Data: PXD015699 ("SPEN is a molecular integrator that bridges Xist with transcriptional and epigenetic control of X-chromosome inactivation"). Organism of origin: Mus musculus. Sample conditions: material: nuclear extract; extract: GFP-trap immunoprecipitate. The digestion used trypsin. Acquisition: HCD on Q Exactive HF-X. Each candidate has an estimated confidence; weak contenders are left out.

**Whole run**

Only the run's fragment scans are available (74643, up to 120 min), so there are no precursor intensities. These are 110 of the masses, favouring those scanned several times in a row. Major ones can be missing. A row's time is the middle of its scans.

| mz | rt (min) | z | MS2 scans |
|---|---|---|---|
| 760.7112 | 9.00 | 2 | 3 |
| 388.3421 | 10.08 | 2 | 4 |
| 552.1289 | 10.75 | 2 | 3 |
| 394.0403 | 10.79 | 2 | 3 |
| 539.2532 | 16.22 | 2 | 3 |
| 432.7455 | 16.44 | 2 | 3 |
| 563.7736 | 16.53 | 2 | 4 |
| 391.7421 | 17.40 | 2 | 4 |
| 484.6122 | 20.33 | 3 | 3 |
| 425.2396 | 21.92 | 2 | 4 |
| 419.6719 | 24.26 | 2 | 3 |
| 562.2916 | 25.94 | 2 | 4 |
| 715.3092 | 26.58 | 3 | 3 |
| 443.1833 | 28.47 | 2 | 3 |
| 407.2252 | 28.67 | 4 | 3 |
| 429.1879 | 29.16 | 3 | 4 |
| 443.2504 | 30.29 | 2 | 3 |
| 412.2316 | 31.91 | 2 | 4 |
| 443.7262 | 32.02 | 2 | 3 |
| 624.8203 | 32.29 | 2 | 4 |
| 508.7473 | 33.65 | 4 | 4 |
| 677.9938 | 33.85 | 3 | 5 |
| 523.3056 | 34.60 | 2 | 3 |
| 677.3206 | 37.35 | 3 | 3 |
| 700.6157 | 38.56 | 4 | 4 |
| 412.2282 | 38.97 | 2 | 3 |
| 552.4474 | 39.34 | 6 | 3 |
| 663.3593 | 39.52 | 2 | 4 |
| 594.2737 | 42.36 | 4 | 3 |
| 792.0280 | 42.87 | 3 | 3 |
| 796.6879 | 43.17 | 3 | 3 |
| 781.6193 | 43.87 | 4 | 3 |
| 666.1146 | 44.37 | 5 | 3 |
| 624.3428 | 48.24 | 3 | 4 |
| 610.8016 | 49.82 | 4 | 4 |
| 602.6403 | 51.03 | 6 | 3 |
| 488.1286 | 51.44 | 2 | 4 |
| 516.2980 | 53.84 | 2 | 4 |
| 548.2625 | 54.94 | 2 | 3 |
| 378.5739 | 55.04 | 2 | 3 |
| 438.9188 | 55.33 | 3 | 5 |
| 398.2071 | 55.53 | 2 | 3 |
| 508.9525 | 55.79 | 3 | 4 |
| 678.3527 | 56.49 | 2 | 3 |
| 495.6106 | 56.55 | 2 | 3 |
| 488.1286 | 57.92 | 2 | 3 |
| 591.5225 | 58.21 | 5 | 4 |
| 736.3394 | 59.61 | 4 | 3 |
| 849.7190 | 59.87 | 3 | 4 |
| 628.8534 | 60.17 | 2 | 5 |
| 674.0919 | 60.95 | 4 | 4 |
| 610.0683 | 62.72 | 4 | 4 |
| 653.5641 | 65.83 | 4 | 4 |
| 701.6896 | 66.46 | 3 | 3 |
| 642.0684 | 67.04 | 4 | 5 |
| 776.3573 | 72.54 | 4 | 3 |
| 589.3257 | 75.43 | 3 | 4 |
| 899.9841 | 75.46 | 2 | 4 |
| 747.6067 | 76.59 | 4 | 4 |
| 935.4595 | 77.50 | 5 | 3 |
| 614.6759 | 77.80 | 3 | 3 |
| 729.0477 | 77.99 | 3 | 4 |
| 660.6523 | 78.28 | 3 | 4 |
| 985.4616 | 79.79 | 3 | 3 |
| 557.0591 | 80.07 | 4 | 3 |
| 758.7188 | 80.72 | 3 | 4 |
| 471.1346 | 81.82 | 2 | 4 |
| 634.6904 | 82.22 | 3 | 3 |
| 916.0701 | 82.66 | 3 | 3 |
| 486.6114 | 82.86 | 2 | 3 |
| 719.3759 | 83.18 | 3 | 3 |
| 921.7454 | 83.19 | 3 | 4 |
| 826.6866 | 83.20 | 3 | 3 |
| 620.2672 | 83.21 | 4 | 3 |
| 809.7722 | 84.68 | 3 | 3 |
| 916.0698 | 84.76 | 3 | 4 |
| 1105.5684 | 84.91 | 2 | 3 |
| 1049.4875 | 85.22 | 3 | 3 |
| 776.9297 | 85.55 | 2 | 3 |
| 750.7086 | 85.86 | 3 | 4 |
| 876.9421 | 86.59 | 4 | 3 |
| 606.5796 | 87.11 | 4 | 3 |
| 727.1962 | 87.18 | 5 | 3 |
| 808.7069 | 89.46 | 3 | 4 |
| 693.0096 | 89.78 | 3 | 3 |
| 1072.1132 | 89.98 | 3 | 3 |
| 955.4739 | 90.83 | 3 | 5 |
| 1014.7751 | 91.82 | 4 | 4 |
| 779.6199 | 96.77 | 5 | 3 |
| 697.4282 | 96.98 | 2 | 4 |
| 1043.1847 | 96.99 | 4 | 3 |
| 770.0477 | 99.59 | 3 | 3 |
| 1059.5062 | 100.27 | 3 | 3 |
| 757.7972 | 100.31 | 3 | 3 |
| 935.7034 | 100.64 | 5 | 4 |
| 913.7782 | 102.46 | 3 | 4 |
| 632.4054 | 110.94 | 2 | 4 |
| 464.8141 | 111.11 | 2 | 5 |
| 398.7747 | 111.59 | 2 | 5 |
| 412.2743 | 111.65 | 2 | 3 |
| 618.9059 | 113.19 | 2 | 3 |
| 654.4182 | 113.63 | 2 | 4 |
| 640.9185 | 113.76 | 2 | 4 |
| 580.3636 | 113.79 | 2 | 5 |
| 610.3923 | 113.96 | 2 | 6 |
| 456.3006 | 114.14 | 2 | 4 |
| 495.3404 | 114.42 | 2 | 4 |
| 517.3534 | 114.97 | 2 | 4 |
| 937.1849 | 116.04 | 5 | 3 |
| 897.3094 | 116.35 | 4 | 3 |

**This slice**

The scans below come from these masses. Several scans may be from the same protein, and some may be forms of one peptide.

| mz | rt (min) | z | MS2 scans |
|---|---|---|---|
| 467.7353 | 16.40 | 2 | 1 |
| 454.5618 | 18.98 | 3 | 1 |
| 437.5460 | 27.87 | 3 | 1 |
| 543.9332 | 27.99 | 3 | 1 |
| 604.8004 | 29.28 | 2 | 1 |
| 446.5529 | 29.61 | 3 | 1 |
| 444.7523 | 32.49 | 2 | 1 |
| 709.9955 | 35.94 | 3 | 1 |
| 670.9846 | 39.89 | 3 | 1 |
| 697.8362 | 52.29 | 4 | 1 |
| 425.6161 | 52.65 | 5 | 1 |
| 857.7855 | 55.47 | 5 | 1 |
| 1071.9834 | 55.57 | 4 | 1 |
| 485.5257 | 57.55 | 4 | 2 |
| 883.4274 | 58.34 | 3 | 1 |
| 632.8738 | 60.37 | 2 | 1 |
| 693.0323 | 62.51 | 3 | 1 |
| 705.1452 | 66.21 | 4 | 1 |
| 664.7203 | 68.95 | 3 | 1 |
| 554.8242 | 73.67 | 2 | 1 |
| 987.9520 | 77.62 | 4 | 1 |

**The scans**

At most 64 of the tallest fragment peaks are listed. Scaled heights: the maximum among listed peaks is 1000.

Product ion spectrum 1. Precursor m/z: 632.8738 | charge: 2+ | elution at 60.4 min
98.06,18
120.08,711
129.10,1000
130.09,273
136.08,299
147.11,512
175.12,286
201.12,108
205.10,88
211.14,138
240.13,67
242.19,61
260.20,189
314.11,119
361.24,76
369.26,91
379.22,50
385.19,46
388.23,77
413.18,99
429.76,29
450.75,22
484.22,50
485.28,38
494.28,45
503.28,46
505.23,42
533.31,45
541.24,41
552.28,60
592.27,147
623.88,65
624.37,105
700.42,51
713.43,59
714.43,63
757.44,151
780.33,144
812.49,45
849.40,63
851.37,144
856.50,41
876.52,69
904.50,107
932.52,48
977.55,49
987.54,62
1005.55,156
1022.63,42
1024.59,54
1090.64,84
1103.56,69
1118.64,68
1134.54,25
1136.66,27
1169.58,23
Rank 1: RVLPSFGFTLK (99%)
What each peak is: F immonium (120.08), y1-H2O+ (129.10), y1-NH3+ (130.09), y1+ (147.11), internal FG (205.10), internal LP (211.14), y2-H2O+ (242.19), y2+ (260.20), y3+ (361.24), b3+ (369.26), b7++ (379.22), b9-H2O++ (494.28), b9++ (503.28), precursor-H2O++ (623.88), precursor-NH3++ (624.37), b7+ (757.44), b8+ (904.50), a9+ (977.55), b9-H2O+ (987.54), b9+ (1005.55), y10-H2O+ (1090.64), b10+ (1118.64)

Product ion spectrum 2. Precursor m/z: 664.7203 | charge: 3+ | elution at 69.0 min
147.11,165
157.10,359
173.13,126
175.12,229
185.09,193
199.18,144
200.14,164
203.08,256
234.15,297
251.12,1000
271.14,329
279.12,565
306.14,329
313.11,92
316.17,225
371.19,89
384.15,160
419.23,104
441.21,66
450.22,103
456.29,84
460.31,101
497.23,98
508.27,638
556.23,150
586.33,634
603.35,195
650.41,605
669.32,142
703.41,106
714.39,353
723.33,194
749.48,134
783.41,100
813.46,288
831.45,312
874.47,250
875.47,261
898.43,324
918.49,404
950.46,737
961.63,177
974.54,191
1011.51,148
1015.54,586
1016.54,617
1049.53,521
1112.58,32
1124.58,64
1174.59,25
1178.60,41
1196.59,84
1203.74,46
Rank 1: GVNLFEQELVLVPIHRK picked at isotope +1 (90%)
What each peak is: y1+ (147.11), b2+ (157.10), b3+ (271.14), y5+ (650.41), y6+ (749.48), y8+ (961.63)

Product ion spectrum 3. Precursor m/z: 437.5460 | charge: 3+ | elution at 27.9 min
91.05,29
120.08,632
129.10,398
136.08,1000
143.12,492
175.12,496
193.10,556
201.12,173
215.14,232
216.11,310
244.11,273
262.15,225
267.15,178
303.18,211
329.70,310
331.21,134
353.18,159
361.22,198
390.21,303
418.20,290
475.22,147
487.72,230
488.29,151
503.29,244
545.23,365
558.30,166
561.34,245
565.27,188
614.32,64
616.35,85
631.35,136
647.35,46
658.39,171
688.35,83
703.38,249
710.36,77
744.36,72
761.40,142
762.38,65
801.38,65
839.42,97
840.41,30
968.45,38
Rank 1: GWVEEQNHGVR (99%)
What each peak is: y1+ (175.12), a2+ (216.11), b2+ (244.11), y3+ (331.21), y5-NH3+ (565.27), y6+ (710.36), y7+ (839.42), y8+ (968.45)

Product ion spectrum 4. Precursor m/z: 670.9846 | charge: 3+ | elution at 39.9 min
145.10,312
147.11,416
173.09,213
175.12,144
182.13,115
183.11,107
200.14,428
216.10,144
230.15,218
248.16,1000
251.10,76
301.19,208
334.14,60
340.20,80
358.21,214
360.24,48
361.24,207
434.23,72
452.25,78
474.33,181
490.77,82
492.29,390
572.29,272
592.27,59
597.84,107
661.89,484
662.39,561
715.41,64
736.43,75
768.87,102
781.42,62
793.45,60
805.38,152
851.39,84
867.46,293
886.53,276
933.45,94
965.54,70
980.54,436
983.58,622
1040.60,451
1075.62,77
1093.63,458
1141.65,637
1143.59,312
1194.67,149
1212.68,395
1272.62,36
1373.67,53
Rank 1: TANTSYTEPIQHSEFSAK (99%)
What each peak is: a2+ (145.10), y1+ (147.11), b2+ (173.09), y2-H2O+ (200.14), y4-H2O+ (434.23), y4+ (452.25), y10++ (572.29), y13++ (768.87), y7+ (805.38), y8+ (933.45), y11+ (1272.62), y12+ (1373.67)

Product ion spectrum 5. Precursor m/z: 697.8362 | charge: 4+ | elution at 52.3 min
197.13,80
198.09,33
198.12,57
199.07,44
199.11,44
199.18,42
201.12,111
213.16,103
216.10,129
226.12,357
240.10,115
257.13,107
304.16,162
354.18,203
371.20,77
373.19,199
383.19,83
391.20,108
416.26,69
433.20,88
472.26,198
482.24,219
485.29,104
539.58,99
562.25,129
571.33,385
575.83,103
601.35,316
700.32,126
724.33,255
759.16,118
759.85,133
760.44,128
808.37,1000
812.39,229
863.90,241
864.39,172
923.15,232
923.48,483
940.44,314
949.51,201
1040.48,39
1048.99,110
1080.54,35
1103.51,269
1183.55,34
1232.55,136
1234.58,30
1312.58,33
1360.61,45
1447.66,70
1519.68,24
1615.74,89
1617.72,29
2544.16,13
Rank 1: AAFTVTTPQQQPASQEYGAHLEEER (99%)
What each peak is: internal SQ-H2O (198.09), internal PQ-CO (198.12), internal TP (199.11), internal TV (201.12), internal SQ (216.10), internal PQ (226.12), internal QQ (257.13), y2+ (304.16), internal PQQ (354.18), b4-H2O+ (373.19), b4+ (391.20), y3+ (433.20), b5-H2O+ (472.26), internal PQQQ (482.24), y4+ (562.25), y12++ (724.33), y13++ (759.85), y14++ (808.37), y6+ (812.39), y15-NH3++ (863.90), y8+ (940.44), y18++ (1048.99), y9+ (1103.51), y10+ (1232.55), b23-NH3++ (1234.58), y11+ (1360.61), y12+ (1447.66), y14+ (1615.74)

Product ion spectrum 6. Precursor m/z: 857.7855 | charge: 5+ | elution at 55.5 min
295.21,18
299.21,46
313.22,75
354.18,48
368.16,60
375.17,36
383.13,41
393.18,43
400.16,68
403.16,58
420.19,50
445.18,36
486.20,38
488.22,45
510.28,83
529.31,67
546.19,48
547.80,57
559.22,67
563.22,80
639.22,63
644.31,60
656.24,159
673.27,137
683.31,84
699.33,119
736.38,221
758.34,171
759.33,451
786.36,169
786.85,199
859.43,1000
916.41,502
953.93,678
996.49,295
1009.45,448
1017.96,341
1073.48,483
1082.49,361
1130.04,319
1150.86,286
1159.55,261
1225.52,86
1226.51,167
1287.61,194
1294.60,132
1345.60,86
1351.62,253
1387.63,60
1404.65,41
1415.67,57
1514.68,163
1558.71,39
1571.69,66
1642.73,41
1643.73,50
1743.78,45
Rank 1: SWGNNNYPQQRPEPYYQQQYTQYGHNQRPPYGYY (90%)
What each peak is: internal PQQ (354.18), internal QYT (393.18), internal GNNN (400.16), b4+ (445.18), internal PQQR (510.28), b5+ (559.22), b6-NH3+ (656.24), b6+ (673.27), internal PQQRPE (736.38), y6+ (759.33), b13++ (786.36), b15++ (916.41), y15++ (953.93), y16-NH3++ (1009.45), y16++ (1017.96), y17-NH3++ (1073.48), y10+ (1294.60), b11+ (1345.60), y11+ (1351.62), y12+ (1514.68), b13+ (1571.69), y13+ (1642.73), y13+ M+1 (1643.73), y14+ (1743.78)

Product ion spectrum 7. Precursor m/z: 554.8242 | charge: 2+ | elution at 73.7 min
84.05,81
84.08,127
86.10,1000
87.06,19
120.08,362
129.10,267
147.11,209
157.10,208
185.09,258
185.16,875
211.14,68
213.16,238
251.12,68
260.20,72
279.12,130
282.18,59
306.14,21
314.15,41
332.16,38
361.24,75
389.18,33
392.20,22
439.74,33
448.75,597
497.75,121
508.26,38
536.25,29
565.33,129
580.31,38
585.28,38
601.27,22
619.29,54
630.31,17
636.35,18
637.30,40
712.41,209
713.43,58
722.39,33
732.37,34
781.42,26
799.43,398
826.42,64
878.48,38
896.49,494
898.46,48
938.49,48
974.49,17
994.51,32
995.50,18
Compared with scan 1, this peptide measures about 156.10 Da lighter. Shared peaks include scan 1's y1+, y2+ and y3+. Shifted by that mass: that scan's b3+ to 213.16 (b2+ here).
Rank 1: VLPSFGFTLK (99%)
What each peak is: K-NH3 immonium (84.08), L/I immonium (86.10), F immonium (120.08), y1-H2O+ (129.10), y1+ (147.11), internal PS-CO (157.10), internal PS (185.09), a2+ (185.16), internal LP (211.14), b2+ (213.16), y2+ (260.20), internal GFT (306.14), internal PSF-H2O (314.15), internal PSF (332.16), y3+ (361.24), internal PSFG (389.18), y8-H2O++ (439.74), y8++ (448.75), internal PSFGF (536.25), y5+ (565.33), internal PSFGFT (637.30), y6+ (712.41), y7-H2O+ (781.42), y7+ (799.43), y8-H2O+ (878.48), y8+ (896.49)

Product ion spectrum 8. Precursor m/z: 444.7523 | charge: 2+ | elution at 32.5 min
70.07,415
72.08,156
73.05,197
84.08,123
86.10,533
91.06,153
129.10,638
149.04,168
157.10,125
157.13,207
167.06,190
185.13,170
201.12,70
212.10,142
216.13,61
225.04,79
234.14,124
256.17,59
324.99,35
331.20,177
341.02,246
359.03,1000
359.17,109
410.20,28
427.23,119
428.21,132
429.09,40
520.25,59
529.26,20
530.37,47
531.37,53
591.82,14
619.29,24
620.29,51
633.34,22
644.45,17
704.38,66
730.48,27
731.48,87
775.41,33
Rank 1: LAALMQNK (99%)
What each peak is: K-NH3 immonium (84.08), L/I immonium (86.10), y1-H2O+ (129.10), a2+ (157.13), b2+ (185.13), b3+ (256.17), y4+ (520.25), y5+ (633.34), y6+ (704.38), y7+ (775.41)

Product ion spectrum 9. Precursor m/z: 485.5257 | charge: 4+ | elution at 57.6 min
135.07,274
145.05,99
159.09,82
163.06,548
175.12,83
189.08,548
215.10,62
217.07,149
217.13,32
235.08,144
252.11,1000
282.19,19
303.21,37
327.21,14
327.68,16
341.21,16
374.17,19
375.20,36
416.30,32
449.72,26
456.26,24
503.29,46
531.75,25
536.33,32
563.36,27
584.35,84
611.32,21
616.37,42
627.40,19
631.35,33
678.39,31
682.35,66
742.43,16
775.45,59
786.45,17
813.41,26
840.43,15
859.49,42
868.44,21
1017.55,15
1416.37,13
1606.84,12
Rank 1: FTFKSPINEKPSLKFR (90%)
What each peak is: y1+ (175.12), y3-NH3++ (217.13), y4++ (282.19), y4+ (563.36), b5+ (611.32)

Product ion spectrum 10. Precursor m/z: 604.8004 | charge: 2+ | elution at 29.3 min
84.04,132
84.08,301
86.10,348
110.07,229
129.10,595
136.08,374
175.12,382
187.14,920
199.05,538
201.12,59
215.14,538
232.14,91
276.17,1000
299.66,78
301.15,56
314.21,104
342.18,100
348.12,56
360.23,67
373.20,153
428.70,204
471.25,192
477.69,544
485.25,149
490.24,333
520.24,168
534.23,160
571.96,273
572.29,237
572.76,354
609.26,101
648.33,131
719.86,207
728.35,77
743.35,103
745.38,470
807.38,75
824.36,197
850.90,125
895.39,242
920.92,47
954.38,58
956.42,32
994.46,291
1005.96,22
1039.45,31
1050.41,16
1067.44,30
Rank 1: TIVASQSSMER (99%)
What each peak is: E-H2O immonium (84.04), L/I immonium (86.10), y1+ (175.12), a2+ (187.14), b2+ (215.14), b3+ (314.21), y5+ (609.26), y7+ (824.36), y8+ (895.39), y9+ (994.46)

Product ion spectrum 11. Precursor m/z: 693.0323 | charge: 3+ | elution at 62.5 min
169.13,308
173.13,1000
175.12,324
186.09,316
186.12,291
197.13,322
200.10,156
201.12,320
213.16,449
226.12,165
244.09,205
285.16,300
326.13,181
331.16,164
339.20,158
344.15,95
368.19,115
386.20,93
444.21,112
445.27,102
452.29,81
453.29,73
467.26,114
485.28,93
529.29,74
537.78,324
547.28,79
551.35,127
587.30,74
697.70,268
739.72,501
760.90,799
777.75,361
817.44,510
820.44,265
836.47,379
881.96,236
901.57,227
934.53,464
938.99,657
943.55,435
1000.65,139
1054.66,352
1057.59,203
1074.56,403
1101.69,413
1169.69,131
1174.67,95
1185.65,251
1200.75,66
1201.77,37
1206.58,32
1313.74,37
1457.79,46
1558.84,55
Rank 1: SLNELGIKELYAWDNRR (90%)
What each peak is: a2+ (173.13), y1+ (175.12), b2+ (201.12), b4+ (444.21), y3+ (445.27), y8++ (547.28), y12++ (760.90), y13++ (817.44), y14++ (881.96), y15++ (938.99)

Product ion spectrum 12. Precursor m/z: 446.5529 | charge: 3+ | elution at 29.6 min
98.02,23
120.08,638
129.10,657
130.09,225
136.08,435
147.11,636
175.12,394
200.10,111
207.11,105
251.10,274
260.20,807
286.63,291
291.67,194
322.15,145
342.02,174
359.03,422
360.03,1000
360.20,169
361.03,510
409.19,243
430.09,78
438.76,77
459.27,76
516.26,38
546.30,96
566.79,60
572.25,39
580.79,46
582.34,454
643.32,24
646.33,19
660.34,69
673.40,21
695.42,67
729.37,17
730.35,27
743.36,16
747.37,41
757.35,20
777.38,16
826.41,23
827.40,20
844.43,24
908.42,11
Rank 1: FSTGTPSNSVNAR (99%)
What each peak is: F immonium (120.08), y1+ (175.12), a2+ (207.11), y3+ (360.20), y4+ (459.27), y5+ (546.30), y6-NH3+ (643.32), y6+ (660.34), y7-NH3+ (730.35), y7+ (747.37), y8-H2O+ (826.41), y8-NH3+ (827.40), y8+ (844.43)

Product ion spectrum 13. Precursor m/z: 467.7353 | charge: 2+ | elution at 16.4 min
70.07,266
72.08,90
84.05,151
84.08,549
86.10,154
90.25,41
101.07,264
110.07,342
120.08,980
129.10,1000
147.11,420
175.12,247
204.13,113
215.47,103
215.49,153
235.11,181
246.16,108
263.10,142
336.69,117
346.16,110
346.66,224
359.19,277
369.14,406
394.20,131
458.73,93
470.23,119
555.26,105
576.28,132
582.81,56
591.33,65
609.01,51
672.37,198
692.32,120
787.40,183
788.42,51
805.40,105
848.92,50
Rank 1: FDGKQPDK (90%)
What each peak is: P immonium (70.07), Q-NH3 immonium (84.05), K-NH3 immonium (84.08), Q immonium (101.07), F immonium (120.08), y1-H2O+ (129.10), y1+ (147.11), a2+ (235.11), b2+ (263.10), y6++ (336.69), y3+ (359.19), y7++ (394.20), precursor-H2O++ (458.73), y4-NH3+ (470.23), b5+ (576.28), y6+ (672.37), y7+ (787.40)

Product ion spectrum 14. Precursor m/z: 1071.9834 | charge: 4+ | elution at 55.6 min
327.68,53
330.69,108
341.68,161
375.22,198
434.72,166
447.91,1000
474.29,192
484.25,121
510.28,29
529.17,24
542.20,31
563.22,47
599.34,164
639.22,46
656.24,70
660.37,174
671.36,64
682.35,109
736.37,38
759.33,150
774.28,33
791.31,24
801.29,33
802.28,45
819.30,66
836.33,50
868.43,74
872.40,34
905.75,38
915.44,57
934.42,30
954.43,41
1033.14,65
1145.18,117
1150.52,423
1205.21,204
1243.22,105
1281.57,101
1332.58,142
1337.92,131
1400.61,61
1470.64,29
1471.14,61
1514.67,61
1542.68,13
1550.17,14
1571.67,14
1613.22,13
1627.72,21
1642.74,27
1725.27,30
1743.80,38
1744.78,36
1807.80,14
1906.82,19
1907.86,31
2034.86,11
Same neutral mass as scan 6, in a different charge state and at about the same time. The peaks in common include that scan's b13+, y6+, y12+, y13+ and y14+.
Rank 1: SWGNNNYPQQRPEPYYQQQYTQYGHNQRPPYGYY (90%)
What each peak is: internal PQQR (510.28), b5-NH3+ (542.20), b6-NH3+ (656.24), internal PQQRPE (736.37), y6+ (759.33), b7-NH3+ (819.30), b7+ (836.33), y14++ (872.40), y7+ (915.44), y27+++ (1150.52), y32+++ (1337.92), y23++ (1470.64), y23++ M+1 (1471.14), y12+ (1514.67), b13+ (1571.67), b26-NH3++ (1613.22), y13+ (1642.74), y27++ (1725.27), y14+ (1743.80), y15+ (1906.82)

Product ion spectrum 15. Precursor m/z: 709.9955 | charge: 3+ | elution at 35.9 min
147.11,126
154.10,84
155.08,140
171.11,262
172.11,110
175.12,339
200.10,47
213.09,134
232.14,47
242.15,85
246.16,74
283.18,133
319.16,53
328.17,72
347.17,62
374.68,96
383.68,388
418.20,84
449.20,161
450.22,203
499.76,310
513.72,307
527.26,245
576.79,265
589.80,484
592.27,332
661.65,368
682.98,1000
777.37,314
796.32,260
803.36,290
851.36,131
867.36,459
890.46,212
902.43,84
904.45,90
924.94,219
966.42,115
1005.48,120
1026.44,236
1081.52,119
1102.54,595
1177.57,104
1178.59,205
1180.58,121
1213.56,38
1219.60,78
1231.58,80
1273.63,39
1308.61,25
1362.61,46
Rank 1: EGTRGHQMEPDLSEEVSAR (90%)
What each peak is: y1+ (175.12), y2+ (246.16), b7-H2O++ (374.68), b7++ (383.68), b8++ (449.20), b9++ (513.72), y7+ (777.37), y8+ (890.46), y9+ (1005.48), b9+ (1026.44), y10+ (1102.54), y11-H2O+ (1213.56), y11+ (1231.58), y12+ (1362.61)

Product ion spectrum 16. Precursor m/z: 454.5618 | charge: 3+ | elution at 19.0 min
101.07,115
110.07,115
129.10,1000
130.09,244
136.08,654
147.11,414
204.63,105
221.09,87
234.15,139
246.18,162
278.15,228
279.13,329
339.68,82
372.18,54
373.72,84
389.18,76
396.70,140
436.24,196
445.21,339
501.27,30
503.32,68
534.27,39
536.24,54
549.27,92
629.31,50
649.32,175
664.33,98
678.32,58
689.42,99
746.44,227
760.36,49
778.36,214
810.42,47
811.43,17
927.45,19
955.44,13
Rank 1: none found

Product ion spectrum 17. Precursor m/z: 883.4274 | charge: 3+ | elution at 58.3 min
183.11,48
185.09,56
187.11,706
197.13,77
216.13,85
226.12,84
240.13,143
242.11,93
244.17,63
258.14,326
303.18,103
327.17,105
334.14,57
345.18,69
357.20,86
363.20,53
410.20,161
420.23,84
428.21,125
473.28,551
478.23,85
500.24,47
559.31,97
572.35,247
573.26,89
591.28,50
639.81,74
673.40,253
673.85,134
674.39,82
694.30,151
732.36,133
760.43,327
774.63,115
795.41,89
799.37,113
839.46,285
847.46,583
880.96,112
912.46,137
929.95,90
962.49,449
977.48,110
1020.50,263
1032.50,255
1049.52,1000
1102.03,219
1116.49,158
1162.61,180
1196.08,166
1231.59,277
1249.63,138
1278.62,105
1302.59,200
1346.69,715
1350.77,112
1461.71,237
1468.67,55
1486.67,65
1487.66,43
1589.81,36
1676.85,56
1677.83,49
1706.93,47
Rank 1: SVASTYSEFSKDPSLSDSSTVGLQR (99%)
What each peak is: internal PS (185.09), b2+ (187.11), internal SK (216.13), b3-H2O+ (240.13), b3+ (258.14), y2+ (303.18), b4-H2O+ (327.17), b4+ (345.18), internal FSK (363.20), b5-H2O+ (428.21), y4+ (473.28), internal FSKD (478.23), internal PSLSD (500.24), y5+ (572.35), b6-H2O+ (591.28), y6+ (673.40), y13++ (673.85), y7+ (760.43), y15++ (795.41), y8+ (847.46), y17++ (912.46), y9+ (962.49), y19++ (1020.50), y10-NH3+ (1032.50), y10+ (1049.52), y20++ (1102.03), y11+ (1162.61), y22++ (1196.08), y23++ (1231.59), y12+ (1249.63), b12+ (1302.59), y13+ (1346.69), y14+ (1461.71), b14-H2O+ (1468.67), b14+ (1486.67), y15+ (1589.81), y16+ (1676.85)

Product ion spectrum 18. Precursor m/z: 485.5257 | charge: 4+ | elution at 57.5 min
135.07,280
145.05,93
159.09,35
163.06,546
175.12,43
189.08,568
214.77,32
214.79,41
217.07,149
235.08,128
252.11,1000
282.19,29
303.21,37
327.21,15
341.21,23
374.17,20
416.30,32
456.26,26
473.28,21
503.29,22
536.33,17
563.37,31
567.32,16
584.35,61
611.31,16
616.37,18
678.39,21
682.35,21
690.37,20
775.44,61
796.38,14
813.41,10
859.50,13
Same precursor as scan 9 and at about the same time. The peaks in common include that scan's b5+, y1+, y4+ and y4++.
Rank 1: FTFKSPINEKPSLKFR (90%)
What each peak is: y1+ (175.12), y4++ (282.19), y4+ (563.37), b5+ (611.31), y10++ (616.37), b6-H2O+ (690.37)

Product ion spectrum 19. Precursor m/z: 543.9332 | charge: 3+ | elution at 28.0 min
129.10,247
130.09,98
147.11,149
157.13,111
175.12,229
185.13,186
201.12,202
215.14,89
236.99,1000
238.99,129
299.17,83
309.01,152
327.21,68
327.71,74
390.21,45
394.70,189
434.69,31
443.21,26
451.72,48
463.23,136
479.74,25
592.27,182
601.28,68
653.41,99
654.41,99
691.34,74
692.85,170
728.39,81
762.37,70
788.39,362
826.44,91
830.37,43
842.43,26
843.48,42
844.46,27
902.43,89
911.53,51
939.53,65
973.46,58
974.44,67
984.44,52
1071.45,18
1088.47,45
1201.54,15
Rank 1: VESLLNGSSESHQSR (90%)
What each peak is: y1+ (175.12), a2+ (201.12), y3+ (390.21), y11-H2O++ (592.27), y11++ (601.28), y7+ (830.37), y9+ (974.44), y10-NH3+ (1071.45), y10+ (1088.47), y11+ (1201.54)
Probably mixed in: IANPVEGSSGR, 2+, precursor 543.78. Ions: b2+ (185.13), b3+ (299.17), y5+ (463.23), y7+ (691.34), y8+ (788.39), y9+ (902.43), y10+ (973.46)

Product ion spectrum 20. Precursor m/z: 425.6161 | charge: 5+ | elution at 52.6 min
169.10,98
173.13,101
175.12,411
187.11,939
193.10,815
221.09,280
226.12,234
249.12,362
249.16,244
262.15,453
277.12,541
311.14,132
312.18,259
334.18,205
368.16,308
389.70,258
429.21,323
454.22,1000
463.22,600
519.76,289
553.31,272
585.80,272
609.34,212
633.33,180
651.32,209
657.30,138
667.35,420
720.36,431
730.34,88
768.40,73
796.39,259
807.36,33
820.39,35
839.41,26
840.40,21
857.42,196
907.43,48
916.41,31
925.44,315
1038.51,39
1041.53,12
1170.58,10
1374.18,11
Rank 1: DVSLHSALMEAIHSSGGREK (90%)
What each peak is: a2+ (187.11), y8++ (429.21), y11++ (585.80), y6+ (633.33), y12++ (651.32), y7+ (720.36), y8-H2O+ (839.41), y8-NH3+ (840.40), y8+ (857.42), y11+ (1170.58)

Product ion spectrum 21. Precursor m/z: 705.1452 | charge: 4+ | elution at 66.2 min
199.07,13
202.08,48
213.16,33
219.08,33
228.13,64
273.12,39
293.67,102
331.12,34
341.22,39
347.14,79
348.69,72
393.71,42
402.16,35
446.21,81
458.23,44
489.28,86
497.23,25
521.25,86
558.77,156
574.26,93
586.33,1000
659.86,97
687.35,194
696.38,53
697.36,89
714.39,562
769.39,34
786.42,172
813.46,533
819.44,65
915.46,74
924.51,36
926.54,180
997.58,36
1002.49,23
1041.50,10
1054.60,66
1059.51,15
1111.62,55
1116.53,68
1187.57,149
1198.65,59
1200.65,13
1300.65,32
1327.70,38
Rank 1: not identified

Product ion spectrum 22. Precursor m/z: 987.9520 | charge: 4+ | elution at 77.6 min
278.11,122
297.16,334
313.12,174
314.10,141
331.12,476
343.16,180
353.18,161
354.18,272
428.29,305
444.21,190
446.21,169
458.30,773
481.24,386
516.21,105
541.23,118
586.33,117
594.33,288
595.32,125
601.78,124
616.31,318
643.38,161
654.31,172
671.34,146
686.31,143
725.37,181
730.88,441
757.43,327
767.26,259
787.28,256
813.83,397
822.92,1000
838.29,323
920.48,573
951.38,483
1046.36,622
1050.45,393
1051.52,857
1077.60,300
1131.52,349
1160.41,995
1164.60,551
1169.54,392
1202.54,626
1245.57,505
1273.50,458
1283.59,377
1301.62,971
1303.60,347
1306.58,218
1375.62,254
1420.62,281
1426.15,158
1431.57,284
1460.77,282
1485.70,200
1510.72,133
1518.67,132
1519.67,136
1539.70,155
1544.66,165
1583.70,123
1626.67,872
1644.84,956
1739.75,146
Rank 1: NTDLNLLEWTHYSMKPHEIPQQLNGSDCGM[Oxidation]FT[Dehydrated]CK (25%); NTDLNLLEWTHYSMKPHEIPQQLNGS[Dehydrated]DCGM[Oxidation]FTCK (5%); NTDLNLLEWTHYSMKPHEIPQQLNGSD[Dehydrated]CGM[Oxidation]FTCK (5%)
The site of the modification is ambiguous.
What each peak is (first sequence): b3-H2O+ (313.12), b3-NH3+ (314.10), b3+ (331.12), internal DLN (343.16), internal PQQ (354.18), b4+ (444.21), b5-NH3+ (541.23), b6-NH3+ (654.31), b6+ (671.34), y7+ (787.28), y15++ (813.83), y10+ (1046.36), y11+ (1160.41), y12+ (1273.50), y23++ (1306.58), y26++ (1518.67), y15+ (1626.67), y16+ (1739.75)

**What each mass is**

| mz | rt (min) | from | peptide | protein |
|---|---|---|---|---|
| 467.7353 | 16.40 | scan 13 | FDGKQPDK | Resf1 |
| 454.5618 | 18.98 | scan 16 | unknown | - |
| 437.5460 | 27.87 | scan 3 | GWVEEQNHGVR | Senp2 |
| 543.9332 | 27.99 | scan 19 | VESLLNGSSESHQSR | Znf609 |
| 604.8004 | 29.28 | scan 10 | TIVASQSSMER | Resf1 |
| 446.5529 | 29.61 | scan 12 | FSTGTPSNSVNAR | Cobl |
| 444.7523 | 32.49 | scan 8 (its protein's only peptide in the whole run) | LAALMQNK | Ovol2 (rests on one peptide) |
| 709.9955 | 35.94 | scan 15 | EGTRGHQMEPDLSEEVSAR | Senp2 |
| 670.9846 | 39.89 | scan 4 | TANTSYTEPIQHSEFSAK | Resf1 |
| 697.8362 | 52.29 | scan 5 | AAFTVTTPQQQPASQEYGAHLEEER | Cobl |
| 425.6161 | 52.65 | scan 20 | DVSLHSALMEAIHSSGGREK | Cobl |
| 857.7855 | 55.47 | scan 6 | SWGNNNYPQQRPEPYYQQQYTQYGHNQRPPYGYY | Ramac |
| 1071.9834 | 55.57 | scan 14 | SWGNNNYPQQRPEPYYQQQYTQYGHNQRPPYGYY | Ramac |
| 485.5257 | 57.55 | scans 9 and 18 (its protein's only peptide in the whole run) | FTFKSPINEKPSLKFR | Cyp2j11 (rests on one peptide) |
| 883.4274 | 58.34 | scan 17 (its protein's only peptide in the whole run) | SVASTYSEFSKDPSLSDSSTVGLQR | Prc1 (rests on one peptide) |
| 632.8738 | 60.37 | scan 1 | RVLPSFGFTLK | Senp2 |
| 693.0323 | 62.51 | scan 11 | SLNELGIKELYAWDNRR | Cobl |
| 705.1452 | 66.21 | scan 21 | unknown | - |
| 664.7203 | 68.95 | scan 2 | GVNLFEQELVLVPIHRK picked at isotope +1 | Senp2 |
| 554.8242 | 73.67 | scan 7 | VLPSFGFTLK | Senp2 |
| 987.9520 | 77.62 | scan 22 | NTDLNLLEWTHYSMKPHEIPQQLNGSDCGM[Oxidation]FT[Dehydrated]CK (only a guess) | Senp2, if the peptide is right |

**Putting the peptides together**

- Scans 1, 2, 3, 7 and 15: 5 peptides of Sentrin-specific protease 2 (Senp2, Q91ZX6). These scans cover residues 145-155, 254-264, 309-327 and 459-475 of its 588 residues. Scan 22 may belong here too.
- Scans 4, 10 and 13: 3 peptides of Retroelement silencing factor 1 (Resf1, Q5DTW7). These scans cover residues 97-107, 423-440 and 1327-1334 of its 1521 residues.
- Scans 5, 11, 12 and 20: 4 peptides of Protein cordon-bleu (Cobl, Q5NBX1). These scans cover residues 212-228, 886-910, 1182-1201 and 1302-1314 of its 1337 residues.